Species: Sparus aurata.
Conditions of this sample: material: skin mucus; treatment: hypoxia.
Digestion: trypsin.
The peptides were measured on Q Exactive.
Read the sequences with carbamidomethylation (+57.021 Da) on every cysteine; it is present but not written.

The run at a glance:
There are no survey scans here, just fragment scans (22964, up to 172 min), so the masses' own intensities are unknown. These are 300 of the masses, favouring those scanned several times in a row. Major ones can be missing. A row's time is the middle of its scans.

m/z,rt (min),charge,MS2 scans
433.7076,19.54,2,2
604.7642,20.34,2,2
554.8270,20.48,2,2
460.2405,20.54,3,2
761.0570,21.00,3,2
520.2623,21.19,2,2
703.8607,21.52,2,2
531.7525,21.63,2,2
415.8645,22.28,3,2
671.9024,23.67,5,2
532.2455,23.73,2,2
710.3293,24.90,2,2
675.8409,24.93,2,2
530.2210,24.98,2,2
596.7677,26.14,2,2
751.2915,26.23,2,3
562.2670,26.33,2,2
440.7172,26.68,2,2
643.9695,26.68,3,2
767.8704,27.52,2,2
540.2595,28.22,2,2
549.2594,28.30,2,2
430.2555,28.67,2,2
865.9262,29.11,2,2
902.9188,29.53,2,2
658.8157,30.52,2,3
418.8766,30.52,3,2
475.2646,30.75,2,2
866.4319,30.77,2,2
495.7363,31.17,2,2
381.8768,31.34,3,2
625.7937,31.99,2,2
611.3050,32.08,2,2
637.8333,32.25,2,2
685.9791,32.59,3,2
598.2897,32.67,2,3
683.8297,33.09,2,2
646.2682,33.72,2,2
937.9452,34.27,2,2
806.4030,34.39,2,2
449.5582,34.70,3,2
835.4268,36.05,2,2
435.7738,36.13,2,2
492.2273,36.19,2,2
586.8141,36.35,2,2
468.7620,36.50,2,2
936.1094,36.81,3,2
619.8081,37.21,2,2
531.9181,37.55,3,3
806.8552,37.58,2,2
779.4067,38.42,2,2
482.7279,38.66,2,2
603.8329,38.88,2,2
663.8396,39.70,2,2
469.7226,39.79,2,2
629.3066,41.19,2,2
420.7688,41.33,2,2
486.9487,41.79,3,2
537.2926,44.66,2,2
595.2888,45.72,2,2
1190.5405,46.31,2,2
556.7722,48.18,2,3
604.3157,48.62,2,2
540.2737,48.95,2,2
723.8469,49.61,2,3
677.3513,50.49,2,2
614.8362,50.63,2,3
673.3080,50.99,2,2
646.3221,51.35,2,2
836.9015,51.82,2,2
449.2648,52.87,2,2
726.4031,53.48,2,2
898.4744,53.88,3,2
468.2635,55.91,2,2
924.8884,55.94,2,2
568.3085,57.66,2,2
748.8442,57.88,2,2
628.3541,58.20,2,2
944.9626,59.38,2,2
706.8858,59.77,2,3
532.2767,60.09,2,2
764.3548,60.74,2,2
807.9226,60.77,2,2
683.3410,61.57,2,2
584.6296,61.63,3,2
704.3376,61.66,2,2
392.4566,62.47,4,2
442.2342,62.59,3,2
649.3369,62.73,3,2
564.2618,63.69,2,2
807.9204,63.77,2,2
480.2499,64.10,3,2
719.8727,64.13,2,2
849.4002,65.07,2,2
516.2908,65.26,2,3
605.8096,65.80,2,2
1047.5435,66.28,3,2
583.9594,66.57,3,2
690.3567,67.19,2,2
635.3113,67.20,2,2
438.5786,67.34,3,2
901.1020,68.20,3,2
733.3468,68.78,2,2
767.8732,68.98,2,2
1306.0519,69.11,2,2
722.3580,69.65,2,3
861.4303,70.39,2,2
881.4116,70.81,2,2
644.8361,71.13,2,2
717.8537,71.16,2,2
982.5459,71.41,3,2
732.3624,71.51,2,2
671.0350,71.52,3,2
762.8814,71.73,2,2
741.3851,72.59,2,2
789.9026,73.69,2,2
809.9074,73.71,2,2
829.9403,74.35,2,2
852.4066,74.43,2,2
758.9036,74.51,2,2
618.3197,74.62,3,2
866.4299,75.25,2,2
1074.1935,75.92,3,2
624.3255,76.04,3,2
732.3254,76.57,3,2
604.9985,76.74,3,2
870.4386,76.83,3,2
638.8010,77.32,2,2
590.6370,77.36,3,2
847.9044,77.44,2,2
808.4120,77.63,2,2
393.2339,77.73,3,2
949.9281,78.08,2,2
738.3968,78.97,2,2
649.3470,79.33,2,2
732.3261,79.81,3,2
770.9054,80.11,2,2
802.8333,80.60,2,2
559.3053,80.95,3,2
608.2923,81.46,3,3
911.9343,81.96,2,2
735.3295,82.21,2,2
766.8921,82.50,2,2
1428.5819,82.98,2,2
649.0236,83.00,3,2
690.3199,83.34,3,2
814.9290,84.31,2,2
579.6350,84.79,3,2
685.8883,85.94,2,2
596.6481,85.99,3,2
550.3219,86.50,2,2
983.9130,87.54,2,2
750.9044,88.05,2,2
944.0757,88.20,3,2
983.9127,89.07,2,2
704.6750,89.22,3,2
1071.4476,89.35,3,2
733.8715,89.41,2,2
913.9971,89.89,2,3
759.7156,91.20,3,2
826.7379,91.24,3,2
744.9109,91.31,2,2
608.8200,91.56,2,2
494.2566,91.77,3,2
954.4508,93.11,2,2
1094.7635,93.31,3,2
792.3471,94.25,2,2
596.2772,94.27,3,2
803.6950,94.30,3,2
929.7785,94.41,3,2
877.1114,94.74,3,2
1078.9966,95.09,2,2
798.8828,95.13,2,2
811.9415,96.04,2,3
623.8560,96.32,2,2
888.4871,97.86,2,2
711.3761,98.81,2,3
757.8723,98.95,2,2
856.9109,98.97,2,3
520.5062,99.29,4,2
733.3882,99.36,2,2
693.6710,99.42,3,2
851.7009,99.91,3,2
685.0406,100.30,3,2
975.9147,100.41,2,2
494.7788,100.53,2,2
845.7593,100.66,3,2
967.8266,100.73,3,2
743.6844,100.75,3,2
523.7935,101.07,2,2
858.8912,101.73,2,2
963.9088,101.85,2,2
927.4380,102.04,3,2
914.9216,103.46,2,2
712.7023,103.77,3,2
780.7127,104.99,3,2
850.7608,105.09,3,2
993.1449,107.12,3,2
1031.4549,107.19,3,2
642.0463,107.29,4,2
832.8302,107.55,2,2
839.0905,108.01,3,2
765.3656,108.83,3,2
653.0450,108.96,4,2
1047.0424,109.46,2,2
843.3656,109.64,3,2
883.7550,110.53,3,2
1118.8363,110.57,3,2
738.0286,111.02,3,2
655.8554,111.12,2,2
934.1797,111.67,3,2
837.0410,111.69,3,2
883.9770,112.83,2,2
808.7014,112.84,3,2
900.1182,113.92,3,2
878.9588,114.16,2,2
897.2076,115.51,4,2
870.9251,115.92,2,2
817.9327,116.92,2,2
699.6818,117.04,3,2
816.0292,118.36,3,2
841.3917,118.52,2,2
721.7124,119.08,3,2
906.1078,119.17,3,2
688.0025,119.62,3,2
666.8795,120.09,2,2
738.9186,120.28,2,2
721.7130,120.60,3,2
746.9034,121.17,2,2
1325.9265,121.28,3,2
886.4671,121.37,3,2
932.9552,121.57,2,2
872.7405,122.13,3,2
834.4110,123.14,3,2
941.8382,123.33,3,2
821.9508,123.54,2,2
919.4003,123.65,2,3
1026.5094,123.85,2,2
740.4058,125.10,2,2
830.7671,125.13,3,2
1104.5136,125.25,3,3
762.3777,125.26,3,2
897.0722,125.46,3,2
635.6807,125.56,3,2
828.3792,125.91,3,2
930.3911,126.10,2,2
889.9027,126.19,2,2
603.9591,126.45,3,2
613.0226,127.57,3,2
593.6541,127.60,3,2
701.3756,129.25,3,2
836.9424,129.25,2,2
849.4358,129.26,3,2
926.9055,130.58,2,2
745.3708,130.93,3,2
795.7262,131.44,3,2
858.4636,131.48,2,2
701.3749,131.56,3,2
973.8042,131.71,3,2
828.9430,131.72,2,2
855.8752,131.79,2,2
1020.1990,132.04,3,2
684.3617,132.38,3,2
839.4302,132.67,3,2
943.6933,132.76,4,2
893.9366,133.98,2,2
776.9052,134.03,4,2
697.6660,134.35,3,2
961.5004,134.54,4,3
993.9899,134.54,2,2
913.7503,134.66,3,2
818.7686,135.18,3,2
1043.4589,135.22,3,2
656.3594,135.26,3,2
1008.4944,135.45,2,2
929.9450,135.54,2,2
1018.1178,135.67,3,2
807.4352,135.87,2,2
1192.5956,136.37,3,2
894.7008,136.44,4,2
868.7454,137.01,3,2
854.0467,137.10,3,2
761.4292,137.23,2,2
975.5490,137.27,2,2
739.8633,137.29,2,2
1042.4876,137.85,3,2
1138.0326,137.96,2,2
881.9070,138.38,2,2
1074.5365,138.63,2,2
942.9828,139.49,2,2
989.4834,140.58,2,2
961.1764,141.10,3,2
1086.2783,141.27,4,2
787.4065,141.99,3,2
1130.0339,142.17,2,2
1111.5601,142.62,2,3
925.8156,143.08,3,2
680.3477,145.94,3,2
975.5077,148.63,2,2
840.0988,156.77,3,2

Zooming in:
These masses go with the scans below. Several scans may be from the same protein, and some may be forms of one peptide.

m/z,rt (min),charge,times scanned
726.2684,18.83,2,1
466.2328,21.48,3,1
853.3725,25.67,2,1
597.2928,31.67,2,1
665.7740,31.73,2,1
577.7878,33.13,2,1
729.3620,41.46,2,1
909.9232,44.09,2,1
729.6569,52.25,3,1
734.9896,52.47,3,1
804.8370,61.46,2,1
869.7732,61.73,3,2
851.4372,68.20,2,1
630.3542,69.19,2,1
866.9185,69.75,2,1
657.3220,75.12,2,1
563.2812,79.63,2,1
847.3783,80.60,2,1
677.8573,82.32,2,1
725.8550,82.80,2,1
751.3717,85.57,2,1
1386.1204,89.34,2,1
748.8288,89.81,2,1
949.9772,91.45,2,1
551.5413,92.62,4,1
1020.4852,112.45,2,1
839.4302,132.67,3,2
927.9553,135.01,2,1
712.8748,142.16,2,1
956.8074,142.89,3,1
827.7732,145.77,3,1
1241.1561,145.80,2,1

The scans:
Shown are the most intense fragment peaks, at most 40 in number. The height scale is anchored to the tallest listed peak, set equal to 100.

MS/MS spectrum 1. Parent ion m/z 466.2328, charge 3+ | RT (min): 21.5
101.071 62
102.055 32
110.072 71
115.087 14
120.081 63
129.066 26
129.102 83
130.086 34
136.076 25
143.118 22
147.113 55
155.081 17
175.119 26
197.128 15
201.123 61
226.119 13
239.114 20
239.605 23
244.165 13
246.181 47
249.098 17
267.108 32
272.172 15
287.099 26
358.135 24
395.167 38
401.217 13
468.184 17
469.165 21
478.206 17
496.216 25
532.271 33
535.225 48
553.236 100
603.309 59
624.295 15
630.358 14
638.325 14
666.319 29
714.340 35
Match: [Acetyl]-SHQTGIQAGNDVK (prob. 0.99)
Peak identities: y1+ at 147.113, y2+ at 246.181, y5+ at 532.271, y6+ at 603.309, b2+ at 267.108, b3+ at 395.167, b4+ at 496.216, b5+ at 553.236, b6+ at 666.319, y1-H2O+ at 129.102, y1-NH3+ at 130.086, y7-NH3+ at 714.340, b2-H2O+ at 249.098, b4-H2O+ at 478.206, b4-H2O++ at 239.605, b5-H2O+ at 535.225, a1+ at 102.055, a2+ at 239.114, a6+ at 638.325, internal AG at 129.066, internal GND at 287.099, internal AGND at 358.135, Q immonium at 101.071, H immonium at 110.072

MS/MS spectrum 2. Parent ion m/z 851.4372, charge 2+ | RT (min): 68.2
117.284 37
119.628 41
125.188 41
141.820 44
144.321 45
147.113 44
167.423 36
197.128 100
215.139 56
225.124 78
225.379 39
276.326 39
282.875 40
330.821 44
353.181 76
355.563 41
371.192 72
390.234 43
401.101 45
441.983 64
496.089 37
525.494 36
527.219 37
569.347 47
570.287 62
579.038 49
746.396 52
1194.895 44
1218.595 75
Match: ELQLTQNELQDSGVK (prob. 0.90)
Peak identities: y1+ at 147.113, y4+ at 390.234, y7+ at 746.396, y11+ at 1218.595, b3+ at 371.192, b2-H2O+ at 225.124, b3-H2O+ at 353.181, a2+ at 215.139

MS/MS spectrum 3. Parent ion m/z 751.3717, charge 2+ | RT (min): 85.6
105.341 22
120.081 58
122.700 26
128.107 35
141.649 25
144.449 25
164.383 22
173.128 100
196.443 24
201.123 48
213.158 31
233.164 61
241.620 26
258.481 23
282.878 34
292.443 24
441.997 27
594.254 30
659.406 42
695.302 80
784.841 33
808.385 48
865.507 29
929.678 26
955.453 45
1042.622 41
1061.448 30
Match: IFSAQFITADCTK (prob. 0.90)
Peak identities: y5+ at 594.254, y6+ at 695.302, y7+ at 808.385, y8+ at 955.453, a2+ at 233.164, F immonium at 120.081

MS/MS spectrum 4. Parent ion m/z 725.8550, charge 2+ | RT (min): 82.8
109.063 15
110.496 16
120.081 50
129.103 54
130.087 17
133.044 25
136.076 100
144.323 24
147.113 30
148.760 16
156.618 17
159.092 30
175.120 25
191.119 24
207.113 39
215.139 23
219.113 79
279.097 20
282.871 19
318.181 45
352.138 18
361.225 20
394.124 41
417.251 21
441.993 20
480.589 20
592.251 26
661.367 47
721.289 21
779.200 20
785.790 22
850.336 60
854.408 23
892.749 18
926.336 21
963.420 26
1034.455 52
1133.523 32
Match: AFVVALEEAGCER (prob. 0.99)
Peak identities: y1+ at 175.120, y5+ at 592.251, y6+ at 721.289, y7+ at 850.336, y8+ at 963.420, y9+ at 1034.455, y10+ at 1133.523, b2+ at 219.113, b3+ at 318.181, b4+ at 417.251, a2+ at 191.119, F immonium at 120.081, C(cam) immonium at 133.044

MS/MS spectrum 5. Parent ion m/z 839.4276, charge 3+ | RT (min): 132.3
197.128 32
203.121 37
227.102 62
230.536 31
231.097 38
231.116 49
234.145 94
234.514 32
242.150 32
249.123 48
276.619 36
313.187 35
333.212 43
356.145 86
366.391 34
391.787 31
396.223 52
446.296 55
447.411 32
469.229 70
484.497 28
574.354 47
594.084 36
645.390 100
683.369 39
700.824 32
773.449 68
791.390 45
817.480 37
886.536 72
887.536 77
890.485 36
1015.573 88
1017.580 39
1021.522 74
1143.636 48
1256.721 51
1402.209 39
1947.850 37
Match: ETPEELTSASSQLQELQAQLVSK (prob. 0.99)
Peak identities: y2+ at 234.145, y3+ at 333.212, y4+ at 446.296, y5+ at 574.354, y6+ at 645.390, y7+ at 773.449, y8+ at 886.536, y9+ at 1015.573, y10+ at 1143.636, y11+ at 1256.721, b2+ at 231.097, internal PE at 227.102, internal QL at 242.150, internal LQA at 313.187, internal PEE at 356.145, internal PEEL at 469.229, y8+ isotope at 887.536

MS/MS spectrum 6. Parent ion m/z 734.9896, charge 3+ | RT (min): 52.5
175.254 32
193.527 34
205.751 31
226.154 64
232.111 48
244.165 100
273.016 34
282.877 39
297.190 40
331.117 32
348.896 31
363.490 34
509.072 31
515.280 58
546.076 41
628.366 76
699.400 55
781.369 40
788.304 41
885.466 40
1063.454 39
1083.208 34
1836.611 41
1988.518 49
Match: KPAPEEEM[Oxidation]DDCDAALAAEPK (prob. 0.90)
Peak identities: y2+ at 244.165, y5+ at 515.280, y6+ at 628.366, y7+ at 699.400, y9+ at 885.466, b2+ at 226.154, b3+ at 297.190, b7+ at 781.369, b14++ at 788.304

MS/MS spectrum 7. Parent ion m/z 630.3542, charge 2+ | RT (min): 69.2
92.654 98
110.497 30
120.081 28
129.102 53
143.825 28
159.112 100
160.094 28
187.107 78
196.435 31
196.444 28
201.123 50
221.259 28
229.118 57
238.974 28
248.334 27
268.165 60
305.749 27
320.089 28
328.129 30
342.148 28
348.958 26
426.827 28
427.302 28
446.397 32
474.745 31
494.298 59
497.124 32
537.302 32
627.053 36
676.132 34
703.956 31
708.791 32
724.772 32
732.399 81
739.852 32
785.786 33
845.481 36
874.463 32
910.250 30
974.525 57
Match: VSVELTHSLFK (prob. 0.99)
Peak identities: y4+ at 494.298, y6+ at 732.399, y7+ at 845.481, y8+ at 974.525, y9++ at 537.302, b2+ at 187.107, y1-H2O+ at 129.102, b3-H2O+ at 268.165, a2+ at 159.112, F immonium at 120.081

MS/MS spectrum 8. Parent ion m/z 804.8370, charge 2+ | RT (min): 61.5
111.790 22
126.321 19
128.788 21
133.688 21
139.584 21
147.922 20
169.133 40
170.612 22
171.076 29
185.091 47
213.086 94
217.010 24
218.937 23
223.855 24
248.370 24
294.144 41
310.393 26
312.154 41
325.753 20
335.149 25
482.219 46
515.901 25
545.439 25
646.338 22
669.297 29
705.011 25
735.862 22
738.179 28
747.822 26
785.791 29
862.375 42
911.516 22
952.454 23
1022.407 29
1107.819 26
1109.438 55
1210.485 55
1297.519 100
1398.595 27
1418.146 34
Match: DPVSTSCGHWFCR (prob. 0.99)
Peak identities: y2+ at 335.149, y3+ at 482.219, y6+ at 862.375, y7+ at 1022.407, y8+ at 1109.438, y9+ at 1210.485, y10+ at 1297.519, b2+ at 213.086, b3+ at 312.154, b3-H2O+ at 294.144, a2+ at 185.091

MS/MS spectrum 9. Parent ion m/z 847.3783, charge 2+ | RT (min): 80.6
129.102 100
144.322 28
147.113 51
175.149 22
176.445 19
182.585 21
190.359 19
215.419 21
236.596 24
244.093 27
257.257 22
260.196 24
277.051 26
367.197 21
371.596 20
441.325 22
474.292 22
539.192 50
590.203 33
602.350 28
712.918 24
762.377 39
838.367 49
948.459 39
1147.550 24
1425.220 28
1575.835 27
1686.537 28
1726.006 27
Match: QPTCCVWCQDVLK (prob. 0.99)
Peak identities: y1+ at 147.113, y2+ at 260.196, y4+ at 474.292, y5+ at 602.350, y6+ at 762.377, y7+ at 948.459, y1-H2O+ at 129.102, precursor-H2O++ at 838.367, internal WCQD at 590.203

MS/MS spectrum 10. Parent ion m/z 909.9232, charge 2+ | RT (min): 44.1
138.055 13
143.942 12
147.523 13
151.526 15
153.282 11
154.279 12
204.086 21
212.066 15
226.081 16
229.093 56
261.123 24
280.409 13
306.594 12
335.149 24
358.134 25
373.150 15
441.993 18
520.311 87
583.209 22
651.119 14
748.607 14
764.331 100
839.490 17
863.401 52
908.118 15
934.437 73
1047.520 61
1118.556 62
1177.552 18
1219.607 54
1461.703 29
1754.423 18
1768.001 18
Match: NNENQTALAVTQAECR (prob. 0.99)
Peak identities: y2+ at 335.149, y6+ at 764.331, y7+ at 863.401, y8+ at 934.437, y9+ at 1047.520, y10+ at 1118.556, y11+ at 1219.607, y13+ at 1461.703, b2+ at 229.093, b3+ at 358.134, b2-NH3+ at 212.066, b5-NH3+ at 583.209

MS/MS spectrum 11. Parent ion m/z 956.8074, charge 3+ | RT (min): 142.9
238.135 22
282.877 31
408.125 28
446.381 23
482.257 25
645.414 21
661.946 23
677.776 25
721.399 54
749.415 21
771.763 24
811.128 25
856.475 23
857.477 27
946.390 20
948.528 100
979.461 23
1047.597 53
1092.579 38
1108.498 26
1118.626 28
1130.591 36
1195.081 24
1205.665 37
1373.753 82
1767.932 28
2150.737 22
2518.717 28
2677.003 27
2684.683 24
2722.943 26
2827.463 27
Match: MM[Oxidation]EPVYLVEVQCPASAVGGIYGVLNR (prob. 0.55) / M[Oxidation]MEPVYLVEVQCPASAVGGIYGVLNR (prob. 0.30)
The site of the modification is ambiguous.
Peak identities (best match): y6+ at 721.399, y9+ at 948.528, y10+ at 1047.597, y11+ at 1118.626, y12+ at 1205.665, y14+ at 1373.753, b3+ at 408.125, b8+ at 979.461, b9+ at 1108.498

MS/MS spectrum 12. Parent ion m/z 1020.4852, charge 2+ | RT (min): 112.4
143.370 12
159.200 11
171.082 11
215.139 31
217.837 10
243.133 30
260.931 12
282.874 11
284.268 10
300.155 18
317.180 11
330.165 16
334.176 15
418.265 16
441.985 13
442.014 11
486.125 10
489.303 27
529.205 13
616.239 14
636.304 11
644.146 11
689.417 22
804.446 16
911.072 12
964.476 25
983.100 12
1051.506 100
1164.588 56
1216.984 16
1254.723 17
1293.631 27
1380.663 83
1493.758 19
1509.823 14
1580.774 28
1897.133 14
Match: LEGCSLSEISCDSLASALK (prob. 0.99)
Peak identities: y4+ at 418.265, y5+ at 489.303, y7+ at 689.417, y8+ at 804.446, y9+ at 964.476, y10+ at 1051.506, y11+ at 1164.588, y12+ at 1293.631, y13+ at 1380.663, y14+ at 1493.758, y15+ at 1580.774, b2+ at 243.133, b3+ at 300.155, b5-H2O+ at 529.205, a2+ at 215.139, internal LSE at 330.165

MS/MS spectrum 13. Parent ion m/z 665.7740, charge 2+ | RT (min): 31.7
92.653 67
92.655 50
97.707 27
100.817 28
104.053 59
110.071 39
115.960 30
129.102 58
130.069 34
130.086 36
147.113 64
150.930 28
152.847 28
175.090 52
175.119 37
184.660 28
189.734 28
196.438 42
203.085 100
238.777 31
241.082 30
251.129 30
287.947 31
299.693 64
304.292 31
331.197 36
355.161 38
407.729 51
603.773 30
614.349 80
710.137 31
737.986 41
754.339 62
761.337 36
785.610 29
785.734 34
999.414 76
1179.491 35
Match: MAEGGMASEEYR (prob. 0.90)
Peak identities: y1+ at 175.119, y6+ at 754.339, y9+ at 999.414, b2+ at 203.085, a2+ at 175.090, M immonium at 104.053

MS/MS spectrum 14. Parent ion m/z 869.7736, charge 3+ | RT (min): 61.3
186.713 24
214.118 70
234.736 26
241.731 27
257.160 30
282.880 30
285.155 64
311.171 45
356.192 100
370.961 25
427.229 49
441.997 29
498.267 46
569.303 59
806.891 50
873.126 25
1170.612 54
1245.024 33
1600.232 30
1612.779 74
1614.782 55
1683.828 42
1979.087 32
Match: AAAAAAAAAAAAAAPSEEPEVN[Deamidated]GSKPVSR (prob. 0.70)
Peak identities: y11+ at 1170.612, y15+ at 1612.779, y15++ at 806.891, y16+ at 1683.828, b3+ at 214.118, b4+ at 285.155, b5+ at 356.192, b6+ at 427.229, b7+ at 498.267, b8+ at 569.303, a4+ at 257.160, internal AAAP at 311.171

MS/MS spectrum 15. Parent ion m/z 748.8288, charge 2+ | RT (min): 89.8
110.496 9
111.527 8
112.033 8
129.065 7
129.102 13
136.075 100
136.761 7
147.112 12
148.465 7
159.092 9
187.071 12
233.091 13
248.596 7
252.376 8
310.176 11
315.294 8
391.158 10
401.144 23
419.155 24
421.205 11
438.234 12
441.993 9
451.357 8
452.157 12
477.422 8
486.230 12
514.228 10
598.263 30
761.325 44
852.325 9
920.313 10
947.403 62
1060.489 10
Match: EGYSIWYCQYK (prob. 0.99)
Peak identities: y1+ at 147.112, y2+ at 310.176, y3+ at 438.234, y4+ at 598.263, y5+ at 761.325, y6+ at 947.403, y7+ at 1060.489, b2+ at 187.071, y1-H2O+ at 129.102, y3-NH3+ at 421.205, b4-H2O+ at 419.155, internal YCQ at 452.157, Y immonium at 136.075, W immonium at 159.092

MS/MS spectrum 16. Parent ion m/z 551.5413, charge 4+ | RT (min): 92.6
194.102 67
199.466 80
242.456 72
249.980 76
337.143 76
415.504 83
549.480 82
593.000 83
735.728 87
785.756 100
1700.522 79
Match: no confident match

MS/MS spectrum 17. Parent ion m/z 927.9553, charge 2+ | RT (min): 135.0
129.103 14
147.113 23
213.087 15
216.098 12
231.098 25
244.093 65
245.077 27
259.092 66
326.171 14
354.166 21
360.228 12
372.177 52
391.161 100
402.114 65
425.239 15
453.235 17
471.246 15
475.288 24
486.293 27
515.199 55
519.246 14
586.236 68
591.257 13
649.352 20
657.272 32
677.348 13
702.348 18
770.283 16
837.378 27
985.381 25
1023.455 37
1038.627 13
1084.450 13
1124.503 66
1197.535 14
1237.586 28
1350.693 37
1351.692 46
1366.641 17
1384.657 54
Match: EELVFLTWCSDGASIK (prob. 0.99)
Peak identities: y1+ at 147.113, y5+ at 475.288, y7+ at 677.348, y8+ at 837.378, y9+ at 1023.455, y10+ at 1124.503, y11+ at 1237.586, y12+ at 1384.657, b2+ at 259.092, b3+ at 372.177, b4+ at 471.246, y1-H2O+ at 129.103, y12-H2O+ at 1366.641, b3-H2O+ at 354.166, b4-H2O+ at 453.235, a2+ at 231.098, internal GAS at 216.098, internal LVF at 360.228
Another precursor seems to contribute: NEFIPTNFEIYPLEK, charge 2, m/z 927.47; its peaks: b2+ at 244.093, b3+ at 391.161, y4+ at 486.293, y5+ at 649.352, b6+ at 702.348, y11+ at 1350.693

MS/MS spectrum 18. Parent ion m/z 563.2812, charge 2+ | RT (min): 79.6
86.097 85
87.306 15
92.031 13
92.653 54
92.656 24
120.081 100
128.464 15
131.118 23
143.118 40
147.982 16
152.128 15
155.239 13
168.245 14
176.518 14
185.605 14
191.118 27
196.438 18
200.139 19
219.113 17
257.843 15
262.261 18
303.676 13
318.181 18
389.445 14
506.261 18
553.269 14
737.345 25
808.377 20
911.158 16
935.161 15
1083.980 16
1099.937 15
Match: GIFASGSPFDK (prob. 0.90)
Peak identities: y4+ at 506.261, y7+ at 737.345, y8+ at 808.377, b3+ at 318.181, a2+ at 143.118, internal FA-CO at 191.118, internal FA at 219.113, L/I immonium at 86.097, F immonium at 120.081

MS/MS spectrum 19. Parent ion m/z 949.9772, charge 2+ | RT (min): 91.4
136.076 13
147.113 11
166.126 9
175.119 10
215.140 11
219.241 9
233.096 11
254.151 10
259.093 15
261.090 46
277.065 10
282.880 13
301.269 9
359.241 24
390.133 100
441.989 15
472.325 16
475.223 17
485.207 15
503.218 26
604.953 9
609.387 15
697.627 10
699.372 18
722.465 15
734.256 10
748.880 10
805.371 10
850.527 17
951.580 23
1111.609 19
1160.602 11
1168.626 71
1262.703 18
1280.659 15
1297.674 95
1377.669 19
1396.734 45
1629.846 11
Match: MEEIVEGCTGALHILAR (prob. 0.99)
Peak identities: y1+ at 175.119, y3+ at 359.241, y4+ at 472.325, y5+ at 609.387, y6+ at 722.465, y8+ at 850.527, y9+ at 951.580, y10+ at 1111.609, y11+ at 1168.626, y12+ at 1297.674, y13+ at 1396.734, b2+ at 261.090, b3+ at 390.133, b4+ at 503.218, y12-NH3+ at 1280.659, b4-H2O+ at 485.207, a2+ at 233.096, a4+ at 475.223, internal EE at 259.093

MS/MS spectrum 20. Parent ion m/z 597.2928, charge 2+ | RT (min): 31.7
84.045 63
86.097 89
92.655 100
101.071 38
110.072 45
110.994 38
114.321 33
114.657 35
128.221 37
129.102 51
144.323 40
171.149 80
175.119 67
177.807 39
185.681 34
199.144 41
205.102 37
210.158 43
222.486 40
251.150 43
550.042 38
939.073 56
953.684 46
Match: no confident match

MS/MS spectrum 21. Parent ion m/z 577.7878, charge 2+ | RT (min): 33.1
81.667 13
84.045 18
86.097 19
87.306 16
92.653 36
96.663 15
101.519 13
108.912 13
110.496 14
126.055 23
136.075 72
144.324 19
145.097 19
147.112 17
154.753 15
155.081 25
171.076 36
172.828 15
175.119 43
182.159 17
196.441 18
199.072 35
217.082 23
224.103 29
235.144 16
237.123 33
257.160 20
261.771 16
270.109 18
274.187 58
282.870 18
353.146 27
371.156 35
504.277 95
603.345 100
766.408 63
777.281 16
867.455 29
Match: ESATYVTEVR (prob. 0.99)
Peak identities: y1+ at 175.119, y2+ at 274.187, y4+ at 504.277, y5+ at 603.345, y6+ at 766.408, y7+ at 867.455, b2+ at 217.082, y2-NH3+ at 257.160, b2-H2O+ at 199.072, b3-H2O+ at 270.109, b4-H2O+ at 371.156, E-H2O immonium at 84.045, Y immonium at 136.075

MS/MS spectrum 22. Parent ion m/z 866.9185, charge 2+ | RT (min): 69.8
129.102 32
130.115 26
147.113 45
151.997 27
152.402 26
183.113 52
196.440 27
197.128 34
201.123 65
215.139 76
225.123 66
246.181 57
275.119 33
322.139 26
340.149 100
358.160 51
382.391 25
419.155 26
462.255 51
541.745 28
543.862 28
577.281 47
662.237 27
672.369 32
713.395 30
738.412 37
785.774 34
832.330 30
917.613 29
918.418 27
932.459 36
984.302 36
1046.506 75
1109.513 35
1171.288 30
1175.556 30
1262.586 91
Match: ELDLSENNLQDSEVK (prob. 0.99)
Peak identities: y1+ at 147.113, y2+ at 246.181, y4+ at 462.255, y5+ at 577.281, y8+ at 932.459, y9+ at 1046.506, y10+ at 1175.556, y11+ at 1262.586, b3+ at 358.160, y1-H2O+ at 129.102, b2-H2O+ at 225.123, b3-H2O+ at 340.149, a2+ at 215.139, internal LS-H2O at 183.113, internal LS at 201.123

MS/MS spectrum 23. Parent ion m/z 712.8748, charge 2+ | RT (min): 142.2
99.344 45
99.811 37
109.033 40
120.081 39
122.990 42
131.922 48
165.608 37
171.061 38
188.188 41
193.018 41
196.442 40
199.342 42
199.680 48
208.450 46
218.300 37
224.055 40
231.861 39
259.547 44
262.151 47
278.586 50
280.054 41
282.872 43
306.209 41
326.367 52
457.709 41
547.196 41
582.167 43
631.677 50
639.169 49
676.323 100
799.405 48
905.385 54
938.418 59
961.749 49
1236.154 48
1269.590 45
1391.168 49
Match: LLFIFDGLDESR (prob. 0.75) / ILFIFDGLDESR (prob. 0.15)
I/L variants: identical fragment masses.
Peak identities (best match): y2+ at 262.151, y6+ at 676.323, y8+ at 938.418, F immonium at 120.081

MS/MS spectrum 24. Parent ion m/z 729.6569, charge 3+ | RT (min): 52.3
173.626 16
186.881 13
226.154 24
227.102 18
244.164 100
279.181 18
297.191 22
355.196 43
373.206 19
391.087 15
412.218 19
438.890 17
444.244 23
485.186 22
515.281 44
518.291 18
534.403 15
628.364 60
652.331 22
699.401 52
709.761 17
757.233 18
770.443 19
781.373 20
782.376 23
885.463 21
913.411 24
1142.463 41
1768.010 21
Compared with scan 6, the neutral mass is about 16.00 Da lighter. Recurring here: scan 6's b2+, b3+, b7+, y2+, y5+, y6+, y7+ and y9+.
Match: KPAPEEEMDDCDAALAAEPK (prob. 0.99)
Peak identities: y2+ at 244.164, y3+ at 373.206, y4+ at 444.244, y5+ at 515.281, y6+ at 628.364, y7+ at 699.401, y8+ at 770.443, y9+ at 885.463, b2+ at 226.154, b3+ at 297.191, b6+ at 652.331, b7+ at 781.373, b10+ at 1142.463, y3-H2O+ at 355.196, b3-H2O+ at 279.181, internal PE at 227.102, internal DDC at 391.087, internal PEEE at 485.186

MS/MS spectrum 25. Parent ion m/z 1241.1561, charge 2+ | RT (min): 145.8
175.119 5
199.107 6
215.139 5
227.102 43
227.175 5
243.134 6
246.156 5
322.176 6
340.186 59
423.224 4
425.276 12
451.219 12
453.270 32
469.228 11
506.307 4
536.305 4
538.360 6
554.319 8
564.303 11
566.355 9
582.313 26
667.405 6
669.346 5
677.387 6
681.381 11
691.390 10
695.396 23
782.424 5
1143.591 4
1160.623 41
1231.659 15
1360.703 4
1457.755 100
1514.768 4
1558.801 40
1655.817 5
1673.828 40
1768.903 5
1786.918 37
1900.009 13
Match: ELPELILDTPEAPQMLGQFIAR (prob. 0.99)
Peak identities: y1+ at 175.119, y2+ at 246.156, y4+ at 506.307, y6+ at 691.390, y10+ at 1160.623, y11+ at 1231.659, y12+ at 1360.703, y13+ at 1457.755, y14+ at 1558.801, y15+ at 1673.828, y16+ at 1786.918, y17+ at 1900.009, b2+ at 243.134, b3+ at 340.186, b4+ at 469.228, b5+ at 582.313, b6+ at 695.396, y10-NH3+ at 1143.591, y15-H2O+ at 1655.817, y16-H2O+ at 1768.903, b3-H2O+ at 322.176, b4-H2O+ at 451.219, b5-H2O+ at 564.303, b6-H2O+ at 677.387, a2+ at 215.139, a5+ at 554.319, a6+ at 667.405, internal TP at 199.107, internal PE at 227.102, internal LI at 227.175, internal LPEL at 453.270, internal PELIL at 566.355, internal PELILD at 681.381

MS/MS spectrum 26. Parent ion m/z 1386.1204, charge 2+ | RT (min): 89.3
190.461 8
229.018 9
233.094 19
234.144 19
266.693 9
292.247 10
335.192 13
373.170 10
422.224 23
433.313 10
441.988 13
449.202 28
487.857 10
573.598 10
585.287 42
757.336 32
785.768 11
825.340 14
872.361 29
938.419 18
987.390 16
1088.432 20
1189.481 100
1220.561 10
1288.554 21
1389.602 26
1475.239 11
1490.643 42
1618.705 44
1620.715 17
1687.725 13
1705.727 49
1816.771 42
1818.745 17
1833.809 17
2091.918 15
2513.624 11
Match: TMYGLDSGIQSGATTVTTDDGDYSTSK (prob. 0.99)
Peak identities: y2+ at 234.144, y3+ at 335.192, y4+ at 422.224, y5+ at 585.287, y7+ at 757.336, y8+ at 872.361, y9+ at 987.390, y10+ at 1088.432, y11+ at 1189.481, y12+ at 1288.554, y13+ at 1389.602, y14+ at 1490.643, y16+ at 1618.705, y17+ at 1705.727, y18+ at 1833.809, b2+ at 233.094, b8+ at 825.340, b9+ at 938.419, y17-H2O+ at 1687.725, y18-NH3+ at 1816.771, internal GLDS at 373.170, internal YGLD at 449.202

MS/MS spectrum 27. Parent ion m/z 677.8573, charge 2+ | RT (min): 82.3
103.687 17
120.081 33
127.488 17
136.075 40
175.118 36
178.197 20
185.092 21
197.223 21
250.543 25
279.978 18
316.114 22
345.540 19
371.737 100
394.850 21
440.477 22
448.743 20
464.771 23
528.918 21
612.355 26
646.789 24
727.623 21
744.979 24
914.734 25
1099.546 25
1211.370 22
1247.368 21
Match: no confident match

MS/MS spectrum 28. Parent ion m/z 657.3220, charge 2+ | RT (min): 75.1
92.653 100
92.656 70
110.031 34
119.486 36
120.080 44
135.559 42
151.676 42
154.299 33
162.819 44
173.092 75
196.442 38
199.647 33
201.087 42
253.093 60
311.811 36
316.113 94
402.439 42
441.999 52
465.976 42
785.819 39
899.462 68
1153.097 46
Match: AEDVSFLQNYK (prob. 0.90)
Peak identities: y7+ at 899.462, b2+ at 201.087, b3+ at 316.113, a2+ at 173.092, F immonium at 120.080

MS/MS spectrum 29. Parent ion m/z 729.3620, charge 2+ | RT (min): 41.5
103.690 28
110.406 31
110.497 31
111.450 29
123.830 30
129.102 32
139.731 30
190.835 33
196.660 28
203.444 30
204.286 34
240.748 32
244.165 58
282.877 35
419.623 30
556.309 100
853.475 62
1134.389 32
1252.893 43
Match: unidentified

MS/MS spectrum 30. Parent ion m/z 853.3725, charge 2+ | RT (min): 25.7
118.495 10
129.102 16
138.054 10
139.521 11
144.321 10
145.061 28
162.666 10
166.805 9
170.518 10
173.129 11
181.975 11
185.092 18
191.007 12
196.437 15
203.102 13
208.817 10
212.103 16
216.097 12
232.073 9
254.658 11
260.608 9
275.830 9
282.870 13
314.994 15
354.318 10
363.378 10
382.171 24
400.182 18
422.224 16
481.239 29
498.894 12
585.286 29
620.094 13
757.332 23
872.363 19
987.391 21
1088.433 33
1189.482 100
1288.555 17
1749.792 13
Relative to scan 26, the neutral mass is about 1065.50 Da lighter. Recurring here: that scan's y4+, y5+, y7+, y8+, y9+, y10+, y11+ and y12+.
Match: SGATTVTTDDGDYSTSK (prob. 0.99)
Peak identities: y4+ at 422.224, y5+ at 585.286, y7+ at 757.332, y8+ at 872.363, y9+ at 987.391, y10+ at 1088.433, y11+ at 1189.482, y12+ at 1288.555, b2+ at 145.061, b3+ at 216.097, y1-H2O+ at 129.102, b5-H2O+ at 400.182, internal TT-H2O at 185.092, internal TT at 203.102

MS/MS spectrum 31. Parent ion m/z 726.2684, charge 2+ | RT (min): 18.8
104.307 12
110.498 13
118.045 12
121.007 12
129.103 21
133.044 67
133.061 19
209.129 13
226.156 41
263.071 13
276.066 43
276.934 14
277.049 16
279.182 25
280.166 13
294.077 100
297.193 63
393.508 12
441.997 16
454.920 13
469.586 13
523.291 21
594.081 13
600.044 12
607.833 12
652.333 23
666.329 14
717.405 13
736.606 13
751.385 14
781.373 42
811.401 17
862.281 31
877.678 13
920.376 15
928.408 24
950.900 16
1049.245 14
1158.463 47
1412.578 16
Relative to scan 6, this peptide measures about 751.42 Da lighter. Shared peaks include scan 6's b2+, b3+ and b7+.
Match: KPAPEEEM[Oxidation]DDCD (prob. 0.99)
Peak identities: y2+ at 294.077, b2+ at 226.156, b3+ at 297.193, b5+ at 523.291, b6+ at 652.333, b7+ at 781.373, b8+ at 928.408, b10+ at 1158.463, y2-H2O+ at 276.066, b2-NH3+ at 209.129, b3-H2O+ at 279.182, b3-NH3+ at 280.166, internal M[Oxidation]D at 263.071, C(cam) immonium at 133.044

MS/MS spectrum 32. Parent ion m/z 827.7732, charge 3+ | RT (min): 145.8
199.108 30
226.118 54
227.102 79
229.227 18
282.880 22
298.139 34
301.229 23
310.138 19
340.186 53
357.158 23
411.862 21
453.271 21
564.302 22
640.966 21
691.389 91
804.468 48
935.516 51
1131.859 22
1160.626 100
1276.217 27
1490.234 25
Same neutral mass as scan 25, in a different charge state and at about the same time. Recurring here: that scan's b3+, y6+ and y10+.
Match: ELPELILDTPEAPQMLGQFIAR (prob. 0.60)
Peak identities: y6+ at 691.389, y7+ at 804.468, y8+ at 935.516, y10+ at 1160.626, b3+ at 340.186, b5-H2O+ at 564.302, internal TP at 199.108, internal PQ at 226.118, internal PE at 227.102, internal PEA at 298.139, internal PQM at 357.158, internal LPEL at 453.271

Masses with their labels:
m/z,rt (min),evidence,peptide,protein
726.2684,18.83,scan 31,KPAPEEEM[Oxidation]DDCD,EEF1G
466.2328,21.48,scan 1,[Acetyl]-SHQTGIQAGNDVK,TWF1
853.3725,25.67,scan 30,SGATTVTTDDGDYSTSK,JUP
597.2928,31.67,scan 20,unlabelled,-
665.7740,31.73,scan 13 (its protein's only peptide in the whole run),MAEGGMASEEYR,ATXN3 (rests on one peptide)
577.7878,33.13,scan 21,ESATYVTEVR,KTN1
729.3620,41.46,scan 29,unlabelled,-
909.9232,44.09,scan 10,NNENQTALAVTQAECR,KTN1
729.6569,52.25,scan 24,KPAPEEEMDDCDAALAAEPK,EEF1G
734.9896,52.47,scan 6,KPAPEEEM[Oxidation]DDCDAALAAEPK,EEF1G
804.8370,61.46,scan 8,DPVSTSCGHWFCR,NACHT domain-containing protein (A0A671XAQ4)
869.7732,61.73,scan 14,AAAAAAAAAAAAAAPSEEPEVN[Deamidated]GSKPVSR (uncertain),"KTN1, if the peptide is right"
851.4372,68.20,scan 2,ELQLTQNELQDSGVK,a variant or close relative of NACHT domain-containing protein (A0A671XAQ4)
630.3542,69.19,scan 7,VSVELTHSLFK,JUP
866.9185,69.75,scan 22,ELDLSENNLQDSEVK,a variant or close relative of NACHT domain-containing protein (A0A671XAQ4)
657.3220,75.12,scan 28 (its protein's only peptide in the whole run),AEDVSFLQNYK,"Nuclear factor 7, brain-like (A0A671UJE0) (rests on one peptide)"
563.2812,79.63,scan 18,GIFASGSPFDK,ME3
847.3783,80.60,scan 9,QPTCCVWCQDVLK,NACHT domain-containing protein (A0A671XAQ4)
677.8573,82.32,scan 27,unlabelled,-
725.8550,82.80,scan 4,AFVVALEEAGCER,IFIH1
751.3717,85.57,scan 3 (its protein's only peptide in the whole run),IFSAQFITADCTK,RNMT (rests on one peptide)
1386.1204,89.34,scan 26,TMYGLDSGIQSGATTVTTDDGDYSTSK,JUP
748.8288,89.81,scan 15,EGYSIWYCQYK,EEF1G
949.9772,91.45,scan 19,MEEIVEGCTGALHILAR,JUP
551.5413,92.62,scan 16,unlabelled,-
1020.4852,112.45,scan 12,LEGCSLSEISCDSLASALK,a variant or close relative of NACHT domain-containing protein (A0A671XAQ4)
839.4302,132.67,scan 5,ETPEELTSASSQLQELQAQLVSK,KTN1
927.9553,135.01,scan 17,EELVFLTWCSDGASIK,Cofilin-1-like (A0A671YQQ7)
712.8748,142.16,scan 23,LLFIFDGLDESR (I or L uncertain),NACHT domain-containing protein (A0A671XAQ4)
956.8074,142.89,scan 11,MM[Oxidation]EPVYLVEVQCPASAVGGIYGVLNR (site uncertain),EEF2
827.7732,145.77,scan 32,ELPELILDTPEAPQMLGQFIAR (uncertain),"pdcd4a, if the peptide is right"
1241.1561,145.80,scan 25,ELPELILDTPEAPQMLGQFIAR,pdcd4a

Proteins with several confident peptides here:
- Scans 2, 8, 9, 12, 22 and 23: 6 peptides of NACHT domain-containing protein (A0A671XAQ4) or of its close relatives.
- Scans 5, 10 and 21: 3 peptides of Kinectin 1 (KTN1, A0A671USY5). These scans cover residues 843-865, 936-951 and 1098-1107 of its 1242 residues. Scan 14 may belong here too.
- Scans 6, 15, 24 and 31: 3 peptides of Eukaryotic translation elongation factor 1 gamma (EEF1G, A0A671VRJ6). These scans cover residues 256-275 and 317-327 of its 429 residues.
- Scans 7, 19, 26 and 30: 4 peptides of Junction plakoglobin a (JUP, A0A671TTF4). These scans cover residues 21-47, 542-558 and 650-660 of its 724 residues.